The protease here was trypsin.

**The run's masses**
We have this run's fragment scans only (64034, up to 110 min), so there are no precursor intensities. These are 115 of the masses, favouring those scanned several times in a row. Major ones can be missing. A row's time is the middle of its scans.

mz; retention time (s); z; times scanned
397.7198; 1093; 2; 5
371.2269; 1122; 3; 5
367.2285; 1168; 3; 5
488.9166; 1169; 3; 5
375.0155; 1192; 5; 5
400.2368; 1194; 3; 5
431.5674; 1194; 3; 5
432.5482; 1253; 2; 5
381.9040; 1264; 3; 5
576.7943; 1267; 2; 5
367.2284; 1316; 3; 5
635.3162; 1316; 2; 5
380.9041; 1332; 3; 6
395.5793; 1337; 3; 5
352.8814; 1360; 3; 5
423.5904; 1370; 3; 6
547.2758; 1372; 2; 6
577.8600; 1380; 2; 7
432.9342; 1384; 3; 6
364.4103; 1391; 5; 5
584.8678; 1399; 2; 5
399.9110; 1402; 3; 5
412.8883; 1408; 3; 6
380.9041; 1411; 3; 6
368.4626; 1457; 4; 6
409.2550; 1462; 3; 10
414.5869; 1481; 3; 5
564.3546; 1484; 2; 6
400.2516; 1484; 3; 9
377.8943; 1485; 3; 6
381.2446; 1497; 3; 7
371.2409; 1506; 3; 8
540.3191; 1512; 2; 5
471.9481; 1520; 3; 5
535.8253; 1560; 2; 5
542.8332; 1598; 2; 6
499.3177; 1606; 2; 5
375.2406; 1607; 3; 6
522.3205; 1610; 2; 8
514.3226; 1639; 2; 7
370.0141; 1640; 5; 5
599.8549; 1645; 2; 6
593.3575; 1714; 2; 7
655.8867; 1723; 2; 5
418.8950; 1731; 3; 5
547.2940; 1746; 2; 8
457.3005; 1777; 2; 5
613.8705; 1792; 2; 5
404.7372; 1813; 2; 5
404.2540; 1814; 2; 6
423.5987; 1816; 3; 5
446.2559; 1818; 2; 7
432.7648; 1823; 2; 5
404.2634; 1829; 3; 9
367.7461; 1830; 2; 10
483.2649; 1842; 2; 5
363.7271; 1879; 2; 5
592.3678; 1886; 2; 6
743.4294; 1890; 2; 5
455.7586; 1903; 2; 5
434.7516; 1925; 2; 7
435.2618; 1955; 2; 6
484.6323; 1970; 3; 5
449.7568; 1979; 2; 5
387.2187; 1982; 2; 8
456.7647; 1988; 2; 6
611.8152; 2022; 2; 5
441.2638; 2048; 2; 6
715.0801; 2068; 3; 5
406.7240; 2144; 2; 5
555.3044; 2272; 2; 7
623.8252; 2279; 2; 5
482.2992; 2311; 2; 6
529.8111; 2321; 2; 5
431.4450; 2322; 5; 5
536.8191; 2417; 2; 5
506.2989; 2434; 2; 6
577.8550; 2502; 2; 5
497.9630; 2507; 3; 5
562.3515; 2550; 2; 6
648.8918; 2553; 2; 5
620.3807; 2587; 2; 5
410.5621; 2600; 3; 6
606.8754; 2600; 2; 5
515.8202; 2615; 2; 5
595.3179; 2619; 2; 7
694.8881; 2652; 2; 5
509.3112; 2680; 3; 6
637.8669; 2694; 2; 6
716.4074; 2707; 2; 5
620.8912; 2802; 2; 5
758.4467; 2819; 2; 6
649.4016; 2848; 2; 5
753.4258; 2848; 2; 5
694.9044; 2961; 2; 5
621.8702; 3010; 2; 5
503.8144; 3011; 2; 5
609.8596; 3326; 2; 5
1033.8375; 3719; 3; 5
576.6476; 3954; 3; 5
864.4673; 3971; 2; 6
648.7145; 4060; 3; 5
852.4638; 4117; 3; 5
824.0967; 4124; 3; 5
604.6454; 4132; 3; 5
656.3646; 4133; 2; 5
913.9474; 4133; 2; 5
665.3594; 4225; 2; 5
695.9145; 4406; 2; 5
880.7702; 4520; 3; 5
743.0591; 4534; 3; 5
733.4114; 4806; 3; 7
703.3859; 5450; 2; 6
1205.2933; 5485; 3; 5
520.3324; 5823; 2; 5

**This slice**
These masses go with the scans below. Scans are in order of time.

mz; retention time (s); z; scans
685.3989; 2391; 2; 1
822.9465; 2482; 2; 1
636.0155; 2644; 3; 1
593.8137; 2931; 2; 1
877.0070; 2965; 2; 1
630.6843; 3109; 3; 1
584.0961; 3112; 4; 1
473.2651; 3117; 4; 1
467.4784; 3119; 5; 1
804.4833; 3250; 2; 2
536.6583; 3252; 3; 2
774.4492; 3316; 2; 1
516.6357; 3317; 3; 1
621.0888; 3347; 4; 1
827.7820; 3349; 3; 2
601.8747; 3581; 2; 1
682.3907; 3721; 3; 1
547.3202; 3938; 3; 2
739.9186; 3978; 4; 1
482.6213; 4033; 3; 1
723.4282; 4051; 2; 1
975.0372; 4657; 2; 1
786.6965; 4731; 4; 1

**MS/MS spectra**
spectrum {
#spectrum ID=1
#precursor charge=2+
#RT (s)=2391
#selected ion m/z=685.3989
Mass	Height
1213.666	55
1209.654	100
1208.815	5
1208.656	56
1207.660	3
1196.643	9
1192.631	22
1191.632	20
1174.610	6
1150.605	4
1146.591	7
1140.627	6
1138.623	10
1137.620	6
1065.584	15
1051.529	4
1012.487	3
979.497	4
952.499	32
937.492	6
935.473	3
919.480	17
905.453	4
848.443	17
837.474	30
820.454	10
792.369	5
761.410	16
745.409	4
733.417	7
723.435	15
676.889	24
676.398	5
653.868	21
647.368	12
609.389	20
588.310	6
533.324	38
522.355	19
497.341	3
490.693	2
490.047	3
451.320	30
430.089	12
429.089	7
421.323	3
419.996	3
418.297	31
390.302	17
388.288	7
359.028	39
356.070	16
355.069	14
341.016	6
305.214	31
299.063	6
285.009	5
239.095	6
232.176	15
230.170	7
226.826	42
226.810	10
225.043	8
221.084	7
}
Ranking:
1. [+304.2071]-IDNNSAK[+304.2071] [very strong, 99%]
Assignments: b2 = 533.324, y6 = 952.499, cleaved tag = 305.214, b1 = 418.297, y5 = 837.474, y1 = 451.320, precursor-NH3^2+ = 676.889, y3 = 609.389, y2 = 522.355, b5 = 848.443, b6 = 919.480, a1 = 390.302, b4 = 761.410, y4 = 723.435, b3 = 647.368, y5-NH3 = 820.454, a4 = 733.417, precursor-H2O^2+ = 676.398, y6-NH3 = 935.473

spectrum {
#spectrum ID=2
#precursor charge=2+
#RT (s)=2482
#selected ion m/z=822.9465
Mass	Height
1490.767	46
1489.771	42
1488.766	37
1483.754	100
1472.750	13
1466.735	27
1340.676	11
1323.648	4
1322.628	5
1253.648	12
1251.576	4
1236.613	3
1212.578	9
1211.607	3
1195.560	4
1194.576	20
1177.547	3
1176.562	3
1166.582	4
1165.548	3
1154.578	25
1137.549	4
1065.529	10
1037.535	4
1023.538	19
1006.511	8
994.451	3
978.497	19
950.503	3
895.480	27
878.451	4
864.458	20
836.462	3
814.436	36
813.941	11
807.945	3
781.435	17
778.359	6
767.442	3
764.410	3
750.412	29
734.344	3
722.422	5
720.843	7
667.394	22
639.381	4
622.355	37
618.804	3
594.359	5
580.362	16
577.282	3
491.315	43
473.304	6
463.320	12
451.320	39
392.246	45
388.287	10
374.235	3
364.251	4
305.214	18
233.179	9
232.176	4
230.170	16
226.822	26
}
Ranking:
1. [+304.2071]-SVMQNNSEK[+304.2071] [very strong, 99%]
Assignments: b1 = 392.246, b2 = 491.315, y1 = 451.320, b3 = 622.355, precursor-NH3^2+ = 814.436, b4 = 750.412, y5 = 895.480, y7 = 1154.578, y3 = 667.394, b8 = 1194.576, b5 = 864.458, b6 = 978.497, y6 = 1023.538, cleaved tag = 305.214, y4 = 781.435, y2 = 580.362, a2 = 463.320, y8 = 1253.648, precursor-H2O^2+ = 813.941, b7 = 1065.529, y6-NH3 = 1006.511, b2-H2O = 473.304, a3 = 594.359, a4 = 722.422, a7 = 1037.535, a1 = 364.251, a8 = 1166.582, y7-NH3 = 1137.549, y5-NH3 = 878.451, b8-NH3 = 1177.547, y4-NH3 = 764.410, b8-H2O = 1176.562, a5 = 836.462, a6 = 950.503, y8-NH3 = 1236.613

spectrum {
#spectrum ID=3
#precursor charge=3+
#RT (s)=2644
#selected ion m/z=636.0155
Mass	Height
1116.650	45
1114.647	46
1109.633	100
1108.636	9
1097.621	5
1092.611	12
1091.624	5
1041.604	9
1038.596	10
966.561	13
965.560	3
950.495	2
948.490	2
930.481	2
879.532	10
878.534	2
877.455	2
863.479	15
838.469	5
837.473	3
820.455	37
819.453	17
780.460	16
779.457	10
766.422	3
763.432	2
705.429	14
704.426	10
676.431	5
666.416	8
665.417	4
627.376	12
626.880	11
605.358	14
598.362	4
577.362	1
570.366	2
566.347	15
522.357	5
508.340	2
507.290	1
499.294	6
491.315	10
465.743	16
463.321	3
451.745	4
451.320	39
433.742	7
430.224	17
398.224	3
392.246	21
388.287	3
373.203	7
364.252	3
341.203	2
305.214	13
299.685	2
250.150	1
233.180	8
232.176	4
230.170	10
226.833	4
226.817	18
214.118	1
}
Ranking:
1. [+304.2071]-GHVM[+15.9949]NALPEDAK[+304.2071] [very strong, 99%]
Assignments: y1 = 451.320, b5^2+ = 430.224, b6^2+ = 465.743, y5 = 863.479, cleaved tag = 305.214, b4^2+ = 373.203, b2 = 499.294, y2 = 522.357, b3 = 598.362, y4 = 766.422, b6 = 930.481, a3 = 570.366, b3^2+ = 299.685, b2^2+ = 250.150

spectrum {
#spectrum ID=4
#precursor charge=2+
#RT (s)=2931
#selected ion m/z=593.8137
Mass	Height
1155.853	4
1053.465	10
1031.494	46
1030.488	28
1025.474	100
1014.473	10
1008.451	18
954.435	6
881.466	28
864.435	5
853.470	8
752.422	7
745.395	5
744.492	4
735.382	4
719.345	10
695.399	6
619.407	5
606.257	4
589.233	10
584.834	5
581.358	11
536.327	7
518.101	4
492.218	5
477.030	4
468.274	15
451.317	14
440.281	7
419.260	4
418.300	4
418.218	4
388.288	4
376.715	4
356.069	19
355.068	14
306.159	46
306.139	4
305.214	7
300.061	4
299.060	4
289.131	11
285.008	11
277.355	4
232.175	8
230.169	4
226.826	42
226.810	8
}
Ranking:
1. [+304.2071]-YLNGEMR [very strong, 99%]
Assignments: y2 = 306.159, b5 = 881.466, b1 = 468.274, y2-NH3 = 289.131, b2 = 581.358, y6 = 719.345, y5-NH3 = 589.233, a5 = 853.470, b4 = 752.422, cleaved tag = 305.214, a1 = 440.281, b3 = 695.399, y4 = 492.218, b5-NH3 = 864.435, y5 = 606.257

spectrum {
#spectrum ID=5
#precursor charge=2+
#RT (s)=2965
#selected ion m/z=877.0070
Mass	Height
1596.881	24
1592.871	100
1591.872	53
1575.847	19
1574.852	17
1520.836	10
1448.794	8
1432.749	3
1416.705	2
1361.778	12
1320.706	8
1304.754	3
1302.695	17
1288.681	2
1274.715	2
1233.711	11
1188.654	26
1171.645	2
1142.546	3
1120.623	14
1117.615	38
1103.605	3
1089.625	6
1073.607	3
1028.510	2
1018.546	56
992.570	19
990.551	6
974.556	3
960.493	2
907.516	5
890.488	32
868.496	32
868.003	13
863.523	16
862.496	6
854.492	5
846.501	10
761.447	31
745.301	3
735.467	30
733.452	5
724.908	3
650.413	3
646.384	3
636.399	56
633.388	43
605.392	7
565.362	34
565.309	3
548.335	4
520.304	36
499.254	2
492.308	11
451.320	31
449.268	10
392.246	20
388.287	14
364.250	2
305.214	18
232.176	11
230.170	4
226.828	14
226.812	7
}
Ranking:
1. [+304.2071]-SGALQEQVANK[+304.2071] [very strong, 99%]
Assignments: y3 = 636.399, b7 = 1018.546, b4 = 633.388, b8 = 1117.615, b3 = 520.304, y2 = 565.362, b6 = 890.488, precursor-NH3^2+ = 868.496, y1 = 451.320, b5 = 761.447, y4 = 735.467, b9 = 1188.654, b1 = 392.246, y6 = 992.570, cleaved tag = 305.214, b10 = 1302.695, y5 = 863.523, y7 = 1120.623, precursor-H2O^2+ = 868.003, y10 = 1361.778, y8 = 1233.711, a3 = 492.308, y5-NH3 = 846.501, b2 = 449.268, a4 = 605.392, a6 = 862.496, a7 = 990.551, a8 = 1089.625, a5 = 733.452, y2-NH3 = 548.335, y6-H2O = 974.556, y7-NH3 = 1103.605, y9 = 1304.754, internal LQEQ = 499.254, a1 = 364.250

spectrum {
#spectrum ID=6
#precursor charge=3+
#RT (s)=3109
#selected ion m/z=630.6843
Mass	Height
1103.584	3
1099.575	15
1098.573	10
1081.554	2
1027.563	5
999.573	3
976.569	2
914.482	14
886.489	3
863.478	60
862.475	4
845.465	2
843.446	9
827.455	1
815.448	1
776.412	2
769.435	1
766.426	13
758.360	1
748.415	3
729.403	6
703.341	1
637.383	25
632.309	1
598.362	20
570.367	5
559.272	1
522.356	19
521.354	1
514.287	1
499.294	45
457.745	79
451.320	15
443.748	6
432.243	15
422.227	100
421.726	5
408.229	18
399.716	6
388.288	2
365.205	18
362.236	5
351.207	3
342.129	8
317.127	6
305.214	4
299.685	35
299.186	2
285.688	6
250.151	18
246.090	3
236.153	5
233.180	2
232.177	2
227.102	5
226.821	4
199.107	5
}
Against scan 3, the neutral mass is about 15.99 Da lighter. The peaks in common include scan 3's b2, b2^2+, b3, b3^2+, y1, y2, y4 and y5. Moved by the same mass, divided by the ion's charge: scan 3's b4^2+ to 365.205, b5^2+ to 422.227, b6 to 914.482, b6^2+ to 457.745.
Ranking:
1. [+304.2071]-GHVMNALPEDAK[+304.2071] [very strong, 99%]
Assignments: b5^2+ = 422.227, b6^2+ = 457.745, y5 = 863.478, b2 = 499.294, b3^2+ = 299.685, y3 = 637.383, b3 = 598.362, y2 = 522.356, b4^2+ = 365.205, b2^2+ = 250.151, y5^2+ = 432.243, y1 = 451.320, b6 = 914.482, y4 = 766.426, b5 = 843.446, internal PED = 342.129, internal MNA = 317.127, b4 = 729.403, internal PE-CO = 199.107, b7 = 1027.563, a3 = 570.367, internal PE = 227.102, b1 = 362.236, cleaved tag = 305.214, internal MN = 246.090, y4-H2O = 748.415, a6 = 886.489, a7 = 999.573, y5-H2O = 845.465, y6 = 976.569, b7^2+ = 514.287, a5 = 815.448

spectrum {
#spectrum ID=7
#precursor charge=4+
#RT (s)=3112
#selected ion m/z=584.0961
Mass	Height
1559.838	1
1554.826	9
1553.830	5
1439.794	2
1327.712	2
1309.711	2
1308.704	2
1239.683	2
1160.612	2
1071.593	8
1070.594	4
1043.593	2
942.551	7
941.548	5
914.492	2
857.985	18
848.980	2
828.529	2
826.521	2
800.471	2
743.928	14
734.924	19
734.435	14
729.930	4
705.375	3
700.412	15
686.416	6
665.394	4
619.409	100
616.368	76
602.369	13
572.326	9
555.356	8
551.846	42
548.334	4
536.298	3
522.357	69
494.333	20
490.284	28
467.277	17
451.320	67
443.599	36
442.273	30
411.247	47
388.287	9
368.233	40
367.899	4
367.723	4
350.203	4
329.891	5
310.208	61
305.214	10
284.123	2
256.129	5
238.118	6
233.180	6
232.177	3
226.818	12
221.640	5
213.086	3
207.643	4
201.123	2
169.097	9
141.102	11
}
Ranking:
1. [+304.2071]-HIK[+304.2071]DEPASLDPAK[+304.2071] [very strong, 99%]
Assignments: y3 = 619.409, b5^2+ = 616.368, y2 = 522.357, y1 = 451.320, y3^2+ = 310.208, b5^3+ = 411.247, b4^2+ = 551.846, b4^3+ = 368.233, b6^3+ = 443.599, b1 = 442.273, b3^2+ = 494.333, b8-H2O^2+ = 734.924, b10^2+ = 857.985, b7^3+ = 467.277, b7^2+ = 700.412, y4 = 734.435, b8^2+ = 743.928, internal PA-CO = 141.102, cleaved tag = 305.214, internal PA = 169.097, b10^3+ = 572.326, b2 = 555.356, internal PAS-H2O = 238.118, internal PAS = 256.129, b3^3+ = 329.891, b1^2+ = 221.640, internal K[+304.2071]D = 548.334, y4^2+ = 367.723, internal DP = 213.086, internal SL = 201.123, b10-H2O^2+ = 848.980, internal DPA = 284.123, b9^2+ = 800.471

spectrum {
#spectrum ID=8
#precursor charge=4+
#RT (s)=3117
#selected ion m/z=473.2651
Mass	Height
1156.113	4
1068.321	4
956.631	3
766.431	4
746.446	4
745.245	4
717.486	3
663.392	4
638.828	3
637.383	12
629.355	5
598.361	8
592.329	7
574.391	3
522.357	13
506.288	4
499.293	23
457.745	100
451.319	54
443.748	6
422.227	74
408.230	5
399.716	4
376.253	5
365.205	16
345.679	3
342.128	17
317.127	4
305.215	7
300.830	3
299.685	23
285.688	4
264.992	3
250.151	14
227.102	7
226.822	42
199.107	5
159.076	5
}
Same neutral mass as scan 6, in a different charge state and at about the same time. The peaks in common include scan 6's b3^2+, b4^2+, b5^2+, b6^2+, y1, y2, y3 and y4.
Ranking:
1. [+304.2071]-GHVMNALPEDAK[+304.2071] [very strong, 99%]
Assignments: b6^2+ = 457.745, b5^2+ = 422.227, y1 = 451.319, b2 = 499.293, b3^2+ = 299.685, internal PED = 342.128, b4^2+ = 365.205, b2^2+ = 250.151, y2 = 522.357, y3 = 637.383, b3 = 598.361, cleaved tag = 305.215, internal PE = 227.102, internal PE-CO = 199.107, y4 = 766.431, internal MNA = 317.127

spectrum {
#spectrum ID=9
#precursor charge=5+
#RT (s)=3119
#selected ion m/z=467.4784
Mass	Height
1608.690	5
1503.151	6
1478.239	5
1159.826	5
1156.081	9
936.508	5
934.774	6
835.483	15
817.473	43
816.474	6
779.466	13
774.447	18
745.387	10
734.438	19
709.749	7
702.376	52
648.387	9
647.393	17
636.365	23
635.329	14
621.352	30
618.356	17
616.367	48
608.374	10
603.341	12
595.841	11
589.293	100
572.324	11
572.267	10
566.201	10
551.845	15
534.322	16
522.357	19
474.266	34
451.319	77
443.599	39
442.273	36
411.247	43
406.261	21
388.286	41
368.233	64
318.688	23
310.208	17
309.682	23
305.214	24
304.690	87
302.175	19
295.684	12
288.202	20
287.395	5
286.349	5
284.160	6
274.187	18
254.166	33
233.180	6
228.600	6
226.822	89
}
Same neutral mass as scan 7, in a different charge state and at about the same time. The peaks in common include that scan's b5^2+, b5^3+, b6^3+, b10^3+, y1, y2, y3^2+ and y4.
Ranking:
1. [+304.2071]-HIK[+304.2071]DEPASLDPAK[+304.2071] [very strong, 99%]
Assignments: y1 = 451.319, b4^3+ = 368.233, b5^2+ = 616.367, b5^3+ = 411.247, b6^3+ = 443.599, b1 = 442.273, cleaved tag = 305.214, y2 = 522.357, y4 = 734.438, y3^2+ = 310.208, b4^2+ = 551.845, b10^3+ = 572.324

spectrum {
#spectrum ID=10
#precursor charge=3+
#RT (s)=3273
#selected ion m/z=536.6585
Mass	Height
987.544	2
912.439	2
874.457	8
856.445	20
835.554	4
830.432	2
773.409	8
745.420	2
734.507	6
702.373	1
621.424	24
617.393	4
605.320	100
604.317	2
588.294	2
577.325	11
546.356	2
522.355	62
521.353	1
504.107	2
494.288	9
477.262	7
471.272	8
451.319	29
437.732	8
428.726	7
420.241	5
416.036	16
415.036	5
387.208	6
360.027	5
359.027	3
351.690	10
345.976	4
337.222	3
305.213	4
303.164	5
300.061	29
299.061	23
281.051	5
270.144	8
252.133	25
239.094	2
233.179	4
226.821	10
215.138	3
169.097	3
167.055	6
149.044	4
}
Ranking:
1. [+304.2071]-DGQPATLVAK[+304.2071] [very strong, 99%]
Assignments: b3 = 605.320, y2 = 522.355, y1 = 451.319, internal PAT-H2O = 252.133, y3 = 621.424, b6-H2O = 856.445, a3 = 577.325, internal PAT = 270.144, b6 = 874.457, b5 = 773.409, b2 = 477.262, y4 = 734.507, b1 = 420.241, y5 = 835.554, cleaved tag = 305.213, internal PA = 169.097, internal TL = 215.138, b3-NH3 = 588.294, b7 = 987.544, a5 = 745.420, b4 = 702.373

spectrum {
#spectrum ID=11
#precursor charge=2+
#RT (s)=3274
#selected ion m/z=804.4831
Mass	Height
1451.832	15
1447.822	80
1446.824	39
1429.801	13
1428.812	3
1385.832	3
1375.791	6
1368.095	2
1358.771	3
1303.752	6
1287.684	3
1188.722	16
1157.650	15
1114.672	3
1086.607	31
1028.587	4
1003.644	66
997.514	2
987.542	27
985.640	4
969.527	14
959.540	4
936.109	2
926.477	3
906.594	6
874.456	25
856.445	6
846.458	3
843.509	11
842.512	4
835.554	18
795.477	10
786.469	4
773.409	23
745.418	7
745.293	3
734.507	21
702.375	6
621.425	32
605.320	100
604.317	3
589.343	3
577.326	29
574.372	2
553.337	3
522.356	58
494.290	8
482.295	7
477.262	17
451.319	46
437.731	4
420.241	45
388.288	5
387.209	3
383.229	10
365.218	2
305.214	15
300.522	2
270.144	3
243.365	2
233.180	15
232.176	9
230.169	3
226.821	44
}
The same neutral mass as scan 10, in a different charge state and at about the same time. Recurring here: scan 10's b5, b6, b7, y1, y2, y3, y4 and y5.
Ranking:
1. [+304.2071]-DGQPATLVAK[+304.2071] [very strong, 99%]
Assignments: b3 = 605.320, y7 = 1003.644, y2 = 522.356, y1 = 451.319, b1 = 420.241, y3 = 621.425, b8 = 1086.607, a3 = 577.326, b7 = 987.542, b6 = 874.456, b5 = 773.409, y4 = 734.507, y5 = 835.554, b2 = 477.262, y9 = 1188.722, b9 = 1157.650, cleaved tag = 305.214, b7-H2O = 969.527, precursor-H2O^2+ = 795.477, internal PATL = 383.229, internal PATLV = 482.295, a5 = 745.418, b6-H2O = 856.445, y6 = 906.594, b4 = 702.375, y7-H2O = 985.640, a7 = 959.540, internal PAT = 270.144, internal PATLVA = 553.337, a6 = 846.458, y8-NH3 = 1114.672

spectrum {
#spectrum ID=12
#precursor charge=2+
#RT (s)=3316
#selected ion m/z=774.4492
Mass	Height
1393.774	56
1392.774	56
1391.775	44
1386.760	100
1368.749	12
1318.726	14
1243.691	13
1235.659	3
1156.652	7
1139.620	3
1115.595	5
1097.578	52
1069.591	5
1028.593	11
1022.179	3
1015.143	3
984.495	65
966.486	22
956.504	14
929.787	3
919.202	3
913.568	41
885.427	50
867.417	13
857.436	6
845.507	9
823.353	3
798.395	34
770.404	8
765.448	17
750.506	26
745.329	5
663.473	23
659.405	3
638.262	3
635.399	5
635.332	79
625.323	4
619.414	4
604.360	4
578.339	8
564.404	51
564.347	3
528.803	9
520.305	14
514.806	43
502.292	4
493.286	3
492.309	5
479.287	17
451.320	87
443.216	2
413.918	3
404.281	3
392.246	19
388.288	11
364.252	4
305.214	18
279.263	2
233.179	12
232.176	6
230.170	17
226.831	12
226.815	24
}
Ranking:
1. [+304.2071]-SQDYSVIK[+304.2071] [very strong, 99%]
Assignments: y1 = 451.320, b3 = 635.332, b6 = 984.495, b7 = 1097.578, y2 = 564.404, b5 = 885.427, y6^2+ = 514.806, y5 = 913.568, b4 = 798.395, y4 = 750.506, y3 = 663.473, b6-H2O = 966.486, b1 = 392.246, cleaved tag = 305.214, precursor-H2O^2+ = 765.448, b2 = 520.305, a6 = 956.504, b5-H2O = 867.417, y6 = 1028.593, a4 = 770.404, y7 = 1156.652, a5 = 857.436, a2 = 492.309, a7 = 1069.591, a1 = 364.252, b2-H2O = 502.292, y7-NH3 = 1139.620

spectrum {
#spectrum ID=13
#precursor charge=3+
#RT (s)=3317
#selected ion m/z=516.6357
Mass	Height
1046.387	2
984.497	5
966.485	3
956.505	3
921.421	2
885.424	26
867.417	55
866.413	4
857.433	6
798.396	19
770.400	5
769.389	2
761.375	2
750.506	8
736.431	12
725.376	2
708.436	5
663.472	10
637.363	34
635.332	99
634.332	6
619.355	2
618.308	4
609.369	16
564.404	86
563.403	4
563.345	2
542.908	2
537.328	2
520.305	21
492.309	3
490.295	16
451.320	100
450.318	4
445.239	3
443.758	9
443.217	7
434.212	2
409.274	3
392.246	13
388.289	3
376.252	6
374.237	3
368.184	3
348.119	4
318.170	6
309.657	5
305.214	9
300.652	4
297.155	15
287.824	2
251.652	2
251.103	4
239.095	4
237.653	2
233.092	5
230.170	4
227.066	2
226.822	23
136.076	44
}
The same neutral mass as scan 12, in a different charge state and at about the same time. Shared peaks include scan 12's b3, b4, b5, b6, y1, y2, y3 and y4.
Ranking:
1. [+304.2071]-SQDYSVIK[+304.2071] [very strong, 99%]
Assignments: y1 = 451.320, b3 = 635.332, y2 = 564.404, b5-H2O = 867.417, immonium Y = 136.076, b5 = 885.424, b2 = 520.305, b4 = 798.396, b1 = 392.246, y3 = 663.472, cleaved tag = 305.214, y4 = 750.506, a5 = 857.433, internal YS-H2O = 233.092, a4 = 770.400, b6 = 984.497, internal YS = 251.103, b3-NH3 = 618.308, a6 = 956.505, a2 = 492.309, b6-H2O = 966.485

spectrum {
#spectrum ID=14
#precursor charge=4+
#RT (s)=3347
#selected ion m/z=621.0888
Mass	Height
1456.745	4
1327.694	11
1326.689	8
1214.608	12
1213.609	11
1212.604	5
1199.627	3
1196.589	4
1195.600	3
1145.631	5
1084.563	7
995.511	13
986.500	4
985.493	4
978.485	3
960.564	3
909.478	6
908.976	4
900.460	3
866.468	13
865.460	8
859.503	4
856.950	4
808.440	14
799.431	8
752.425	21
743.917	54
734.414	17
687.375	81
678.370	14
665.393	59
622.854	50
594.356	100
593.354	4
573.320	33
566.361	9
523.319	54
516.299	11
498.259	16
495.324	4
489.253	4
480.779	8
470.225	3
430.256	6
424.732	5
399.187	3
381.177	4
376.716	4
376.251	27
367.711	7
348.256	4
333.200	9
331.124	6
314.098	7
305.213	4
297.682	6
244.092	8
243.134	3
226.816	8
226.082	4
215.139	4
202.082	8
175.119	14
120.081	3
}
Ranking:
1. [+304.2071]-AFAASNELEVNATHK[+304.2071]DR [very strong, 99%]
Assignments: b3 = 594.356, y9^2+ = 687.375, b4 = 665.393, b2 = 523.319, y10^2+ = 743.917, y8^2+ = 622.854, y7^2+ = 573.320, b1 = 376.251, b5 = 752.425, b5-H2O = 734.414, y9-H2O^2+ = 678.370, y11^2+ = 808.440, y1 = 175.119, b7 = 995.511, b6 = 866.468, y6^2+ = 516.299, a3 = 566.361, y11-H2O^2+ = 799.431, y12^2+ = 865.460, internal SN = 202.082, y5^2+ = 480.779, internal NE = 244.092, y4^2+ = 430.256, y13^2+ M+1 = 909.478, internal SNE = 331.124, y7 = 1145.631, internal NE-H2O = 226.082, y13^2+ = 908.976, a2 = 495.324, internal EL-CO = 215.139, a1 = 348.256, y12-NH3^2+ = 856.950, cleaved tag = 305.213, y4 = 859.503, internal EL = 243.134, y13-NH3^2+ = 900.460, immonium F = 120.081, b7-NH3 = 978.485

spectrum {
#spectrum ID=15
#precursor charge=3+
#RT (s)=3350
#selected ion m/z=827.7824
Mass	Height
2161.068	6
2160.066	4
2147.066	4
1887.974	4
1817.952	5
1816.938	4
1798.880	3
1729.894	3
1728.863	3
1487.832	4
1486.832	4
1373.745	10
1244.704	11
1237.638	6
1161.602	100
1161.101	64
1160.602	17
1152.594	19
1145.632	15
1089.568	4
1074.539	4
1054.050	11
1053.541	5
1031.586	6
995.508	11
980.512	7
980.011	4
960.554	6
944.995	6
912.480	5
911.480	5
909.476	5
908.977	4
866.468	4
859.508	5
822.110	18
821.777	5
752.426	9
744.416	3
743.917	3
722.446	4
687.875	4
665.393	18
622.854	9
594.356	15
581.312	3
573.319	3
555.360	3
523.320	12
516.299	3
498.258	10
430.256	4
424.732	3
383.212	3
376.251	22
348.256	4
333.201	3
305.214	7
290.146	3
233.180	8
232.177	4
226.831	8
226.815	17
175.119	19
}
The same neutral mass as scan 14, at another charge and at about the same time. Shared peaks include that scan's y4, y4^2+, y6^2+, y7, y7^2+, y8^2+, y10^2+ and y13^2+.
Ranking:
1. [+304.2071]-AFAASNELEVNATHK[+304.2071]DR [very strong, 99%]
Assignments: b1 = 376.251, y1 = 175.119, b4 = 665.393, precursor-NH3^3+ = 822.110, b3 = 594.356, y7 = 1145.632, b2 = 523.320, y16^2+ M+1 = 1054.050, b7 = 995.508, y8 = 1244.704, y9 = 1373.745, b5 = 752.426, y8^2+ = 622.854, cleaved tag = 305.214, y15^2+ M+1 = 980.512, y5 = 960.554, b9 = 1237.638, y6 = 1031.586, y4 = 859.508, y13 M+1 = 1817.952, y13^2+ M+1 = 909.476, precursor-H2O^3+ = 821.777, y16^2+ = 1053.541, b6 = 866.468, y4^2+ = 430.256, a1 = 348.256, y3 = 722.446, y10 M+1 = 1487.832, y14 = 1887.974, y13 = 1816.938, y15^2+ = 980.011, y13^2+ = 908.977, y10 = 1486.832, y7^2+ = 573.319, y10^2+ M+1 = 744.416, y6^2+ = 516.299, y2 = 290.146, y10^2+ = 743.917

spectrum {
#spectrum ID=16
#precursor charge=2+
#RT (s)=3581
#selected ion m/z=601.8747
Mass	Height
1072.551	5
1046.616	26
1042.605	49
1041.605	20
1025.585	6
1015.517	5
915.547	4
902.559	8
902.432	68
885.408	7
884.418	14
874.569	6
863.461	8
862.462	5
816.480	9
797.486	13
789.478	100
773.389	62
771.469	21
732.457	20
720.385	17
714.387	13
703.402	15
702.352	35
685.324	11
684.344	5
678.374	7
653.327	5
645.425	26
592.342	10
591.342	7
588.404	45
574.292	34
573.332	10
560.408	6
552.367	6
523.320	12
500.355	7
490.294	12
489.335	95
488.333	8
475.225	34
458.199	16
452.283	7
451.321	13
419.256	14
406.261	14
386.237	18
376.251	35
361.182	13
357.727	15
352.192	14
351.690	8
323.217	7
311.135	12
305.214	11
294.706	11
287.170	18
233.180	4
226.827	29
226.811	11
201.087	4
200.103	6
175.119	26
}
Ranking:
1. [+304.2071]-TPAQ[+0.9840]IVIR [moderate, 65%]
2. something unlisted [very weak, 35%]
Assignments: y1 = 175.119, b4 = 703.402, b1 = 406.261, y7 = 797.486, cleaved tag = 305.214, b5 = 816.480, y4 = 500.355, b6 = 915.547

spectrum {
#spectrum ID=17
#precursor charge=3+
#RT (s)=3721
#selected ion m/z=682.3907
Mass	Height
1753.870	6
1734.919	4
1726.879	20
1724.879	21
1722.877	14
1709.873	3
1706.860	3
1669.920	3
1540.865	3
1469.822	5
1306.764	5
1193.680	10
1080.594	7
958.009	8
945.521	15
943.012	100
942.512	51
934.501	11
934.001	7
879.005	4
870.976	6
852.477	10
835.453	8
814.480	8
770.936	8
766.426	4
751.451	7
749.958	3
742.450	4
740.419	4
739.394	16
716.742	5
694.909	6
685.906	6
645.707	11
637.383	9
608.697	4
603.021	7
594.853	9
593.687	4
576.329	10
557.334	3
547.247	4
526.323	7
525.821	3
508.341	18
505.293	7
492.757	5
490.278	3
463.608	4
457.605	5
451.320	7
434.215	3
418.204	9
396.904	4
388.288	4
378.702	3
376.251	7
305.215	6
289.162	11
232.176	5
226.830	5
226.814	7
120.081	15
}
Ranking:
1. [+304.2071]-AEAYILTK[+304.2071]EEGGR [very strong, 99%]
Assignments: b4 = 739.394, y3 = 289.162, b5 = 852.477, y8 = 1193.680, b3 = 576.329, y4 = 418.204, y12^2+ = 835.453, y11^2+ = 770.936, b9^2+ = 814.480, y7 = 1080.594, b2 = 505.293, b1 = 376.251, cleaved tag = 305.215, y9 = 1306.764, y10 = 1469.822, b10^2+ = 879.005, y5 = 547.247, y11 = 1540.865, b8^2+ = 749.958, y6^2+ = 490.278, y12 = 1669.920

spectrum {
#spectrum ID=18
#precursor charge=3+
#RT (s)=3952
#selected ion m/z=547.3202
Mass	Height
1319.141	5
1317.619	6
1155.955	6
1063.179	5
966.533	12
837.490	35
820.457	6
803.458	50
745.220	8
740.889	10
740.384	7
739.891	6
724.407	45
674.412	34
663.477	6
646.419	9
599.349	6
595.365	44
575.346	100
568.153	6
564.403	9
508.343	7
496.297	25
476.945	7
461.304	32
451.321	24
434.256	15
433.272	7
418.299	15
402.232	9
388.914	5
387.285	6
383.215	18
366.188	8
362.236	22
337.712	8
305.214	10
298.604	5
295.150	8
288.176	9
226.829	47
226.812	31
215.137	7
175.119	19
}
Ranking:
1. [+304.2071]-GVNVEIEVIAHR [moderate, 65%]
2. [+304.2071]-GVNVEIEVLAHR [very weak, 35%]
Assignments, taking the likeliest candidate: b3 = 575.346, b5 = 803.458, y6 = 724.407, y5 = 595.365, y7 = 837.490, b4 = 674.412, b2 = 461.304, y4 = 496.297, b1 = 362.236, y1 = 175.119, y3 = 383.215, y8 = 966.533, cleaved tag = 305.214, a4 = 646.419, y3-NH3 = 366.188, y2-NH3 = 295.150

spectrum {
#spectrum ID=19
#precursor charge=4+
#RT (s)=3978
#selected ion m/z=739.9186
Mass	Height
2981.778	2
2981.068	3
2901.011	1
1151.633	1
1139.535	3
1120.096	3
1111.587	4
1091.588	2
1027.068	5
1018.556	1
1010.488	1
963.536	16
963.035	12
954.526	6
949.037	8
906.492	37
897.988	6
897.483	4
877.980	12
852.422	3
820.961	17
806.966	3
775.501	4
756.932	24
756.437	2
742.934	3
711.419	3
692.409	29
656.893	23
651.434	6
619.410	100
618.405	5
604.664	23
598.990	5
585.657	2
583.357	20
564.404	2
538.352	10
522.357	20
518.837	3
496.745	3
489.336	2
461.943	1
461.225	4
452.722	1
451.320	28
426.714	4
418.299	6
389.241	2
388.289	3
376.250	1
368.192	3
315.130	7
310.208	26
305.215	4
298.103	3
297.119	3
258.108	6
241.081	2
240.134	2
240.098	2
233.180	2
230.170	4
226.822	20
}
Ranking:
1. [+304.2071]-LADK[+304.2071]EFAEQNGLQEGVPAK[+304.2071] [very strong, 99%]
Assignments: y3 = 619.410, b11^2+ = 906.492, b7^2+ = 692.409, y1 = 451.320, y3^2+ = 310.208, b8^2+ = 756.932, b6^2+ = 656.893, b5^2+ = 583.357, y2 = 522.357, b9^2+ = 820.961, b12^2+ M+1 = 963.536, b10^2+ = 877.980, b12^2+ = 963.035, internal QEG = 315.130, internal EQ = 258.108, b12-NH3^2+ = 954.526, b11-NH3^2+ = 897.988, b1 = 418.299, b13^2+ = 1027.068, b11-H2O^2+ = 897.483, y5 = 775.501, cleaved tag = 305.215, b15-NH3^2+ = 1111.587, b4^2+ = 518.837, b15^2+ = 1120.096, internal QEG-H2O = 297.119, internal EQ-H2O = 240.098, b14^2+ = 1091.588, b2 = 489.336, b13-NH3^2+ = 1018.556

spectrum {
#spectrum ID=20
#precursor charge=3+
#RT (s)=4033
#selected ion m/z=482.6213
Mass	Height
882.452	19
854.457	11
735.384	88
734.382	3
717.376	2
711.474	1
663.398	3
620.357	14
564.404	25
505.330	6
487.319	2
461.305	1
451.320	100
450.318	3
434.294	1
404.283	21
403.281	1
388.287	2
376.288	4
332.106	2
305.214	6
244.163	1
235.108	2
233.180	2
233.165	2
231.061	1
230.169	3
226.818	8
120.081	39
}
Ranking:
1. [+304.2071]-VTDDFIK[+304.2071] [very strong, 99%]
Assignments: y1 = 451.320, b4 = 735.384, immonium F = 120.081, y2 = 564.404, b1 = 404.283, b5 = 882.452, b3 = 620.357, a5 = 854.457, b2 = 505.330, cleaved tag = 305.214, a1 = 376.288, b2-H2O = 487.319, b4-H2O = 717.376, internal TDD = 332.106, y3 = 711.474, internal DD = 231.061, y1-NH3 = 434.294

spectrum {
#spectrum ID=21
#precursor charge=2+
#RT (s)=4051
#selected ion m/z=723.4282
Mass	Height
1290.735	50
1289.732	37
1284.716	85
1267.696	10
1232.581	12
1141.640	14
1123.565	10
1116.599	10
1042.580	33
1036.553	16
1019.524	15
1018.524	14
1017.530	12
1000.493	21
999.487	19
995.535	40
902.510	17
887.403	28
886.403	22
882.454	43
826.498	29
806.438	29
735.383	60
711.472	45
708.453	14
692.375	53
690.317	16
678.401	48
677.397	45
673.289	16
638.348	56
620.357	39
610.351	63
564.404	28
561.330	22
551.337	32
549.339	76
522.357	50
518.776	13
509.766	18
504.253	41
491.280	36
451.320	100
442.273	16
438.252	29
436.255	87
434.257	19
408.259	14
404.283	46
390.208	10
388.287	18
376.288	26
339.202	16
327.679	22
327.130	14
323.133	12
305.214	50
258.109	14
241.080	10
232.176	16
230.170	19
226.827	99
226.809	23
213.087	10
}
Same neutral mass as scan 20, at another charge and at about the same time. Shared peaks include that scan's b1, b3, b4, b5, y1, y2 and y3.
Ranking:
1. [+304.2071]-VTDDFIK[+304.2071] [very strong, 98%]
Assignments: y1 = 451.320, b4 = 735.383, cleaved tag = 305.214, b1 = 404.283, y3 = 711.472, b5 = 882.454, b6 = 995.535, b3 = 620.357, y6 = 1042.580, y4 = 826.498, y2 = 564.404, a1 = 376.288

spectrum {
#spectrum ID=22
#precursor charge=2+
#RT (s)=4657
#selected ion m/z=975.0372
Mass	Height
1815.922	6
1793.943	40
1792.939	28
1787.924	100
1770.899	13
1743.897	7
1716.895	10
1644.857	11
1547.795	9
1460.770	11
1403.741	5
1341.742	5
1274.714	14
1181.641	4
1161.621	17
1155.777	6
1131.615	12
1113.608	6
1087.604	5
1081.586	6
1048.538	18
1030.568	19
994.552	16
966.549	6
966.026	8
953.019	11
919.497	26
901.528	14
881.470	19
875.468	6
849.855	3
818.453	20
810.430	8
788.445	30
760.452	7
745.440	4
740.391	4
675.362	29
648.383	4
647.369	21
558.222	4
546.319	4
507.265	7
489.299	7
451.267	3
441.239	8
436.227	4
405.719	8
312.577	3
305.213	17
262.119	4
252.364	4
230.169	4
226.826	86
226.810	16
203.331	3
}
Ranking:
1. [+304.2071]-PSGEIIETPITANFR [very strong, 99%]
Assignments: b5 = 788.445, b4 = 675.362, y8 = 919.497, a4 = 647.369, y7 = 818.453, b7 = 1030.568, y9 = 1048.538, y10 = 1161.621, cleaved tag = 305.213, b6 = 901.528, y11 = 1274.714, b8 = 1131.615, y13 = 1460.770, y14 = 1547.795, precursor-H2O^2+ = 966.026, a5 = 760.452, b2 = 489.299, y4 = 507.265, b8-H2O = 1113.608, y12 = 1403.741, b10 = 1341.742, y3 = 436.227, b3 = 546.319

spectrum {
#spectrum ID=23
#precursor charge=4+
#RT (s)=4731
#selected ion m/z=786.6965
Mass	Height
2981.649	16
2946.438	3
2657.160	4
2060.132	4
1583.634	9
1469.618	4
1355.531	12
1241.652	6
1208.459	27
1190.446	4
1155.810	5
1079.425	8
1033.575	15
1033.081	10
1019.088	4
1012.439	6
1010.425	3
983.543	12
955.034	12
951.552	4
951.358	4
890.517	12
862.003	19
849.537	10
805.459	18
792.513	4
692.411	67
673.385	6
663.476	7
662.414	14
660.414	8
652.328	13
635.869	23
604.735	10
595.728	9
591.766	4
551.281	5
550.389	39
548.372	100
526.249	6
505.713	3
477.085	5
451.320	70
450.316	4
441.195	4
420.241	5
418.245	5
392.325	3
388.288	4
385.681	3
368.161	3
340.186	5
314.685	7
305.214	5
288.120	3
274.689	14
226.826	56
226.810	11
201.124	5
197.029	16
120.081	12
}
Ranking:
1. [+304.2071]-M[+15.9949]ATDVK[+304.2071]LPELGEGVTEGELVK[+304.2071] [very strong, 99%]
Assignments: y1 = 451.320, b7^2+ = 692.411, y2 = 550.389, b6^2+ = 635.869, b10^2+ = 862.003, b9^2+ = 805.459, b14^2+ M+1 = 1033.575, b11^2+ = 890.517, b12^2+ = 955.034, b13^2+ = 983.543, y5 = 849.537, b14^2+ = 1033.081, y3 = 663.476, internal PELGE = 526.249, cleaved tag = 305.214, internal LPE = 340.186, y4 = 792.513, internal ATD = 288.120

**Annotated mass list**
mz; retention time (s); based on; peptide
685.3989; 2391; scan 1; [+304.2071]-IDNNSAK[+304.2071]
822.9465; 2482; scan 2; [+304.2071]-SVMQNNSEK[+304.2071]
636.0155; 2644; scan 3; [+304.2071]-GHVM[+15.9949]NALPEDAK[+304.2071]
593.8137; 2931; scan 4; [+304.2071]-YLNGEMR
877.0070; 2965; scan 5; [+304.2071]-SGALQEQVANK[+304.2071]
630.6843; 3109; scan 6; [+304.2071]-GHVMNALPEDAK[+304.2071]
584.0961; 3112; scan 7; [+304.2071]-HIK[+304.2071]DEPASLDPAK[+304.2071]
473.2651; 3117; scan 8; [+304.2071]-GHVMNALPEDAK[+304.2071]
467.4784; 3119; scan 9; [+304.2071]-HIK[+304.2071]DEPASLDPAK[+304.2071]
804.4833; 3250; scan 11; [+304.2071]-DGQPATLVAK[+304.2071]
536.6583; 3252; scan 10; [+304.2071]-DGQPATLVAK[+304.2071]
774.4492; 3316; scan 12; [+304.2071]-SQDYSVIK[+304.2071]
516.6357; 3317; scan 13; [+304.2071]-SQDYSVIK[+304.2071]
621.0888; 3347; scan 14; [+304.2071]-AFAASNELEVNATHK[+304.2071]DR
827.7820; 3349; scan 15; [+304.2071]-AFAASNELEVNATHK[+304.2071]DR
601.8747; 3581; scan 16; [+304.2071]-TPAQ[+0.9840]IVIR (uncertain)
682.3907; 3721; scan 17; [+304.2071]-AEAYILTK[+304.2071]EEGGR
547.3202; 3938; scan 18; [+304.2071]-GVNVEIEVIAHR (I or L uncertain)
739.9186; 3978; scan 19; [+304.2071]-LADK[+304.2071]EFAEQNGLQEGVPAK[+304.2071]
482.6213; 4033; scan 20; [+304.2071]-VTDDFIK[+304.2071]
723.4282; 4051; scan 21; [+304.2071]-VTDDFIK[+304.2071]
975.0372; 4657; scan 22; [+304.2071]-PSGEIIETPITANFR
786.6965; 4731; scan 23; [+304.2071]-M[+15.9949]ATDVK[+304.2071]LPELGEGVTEGELVK[+304.2071]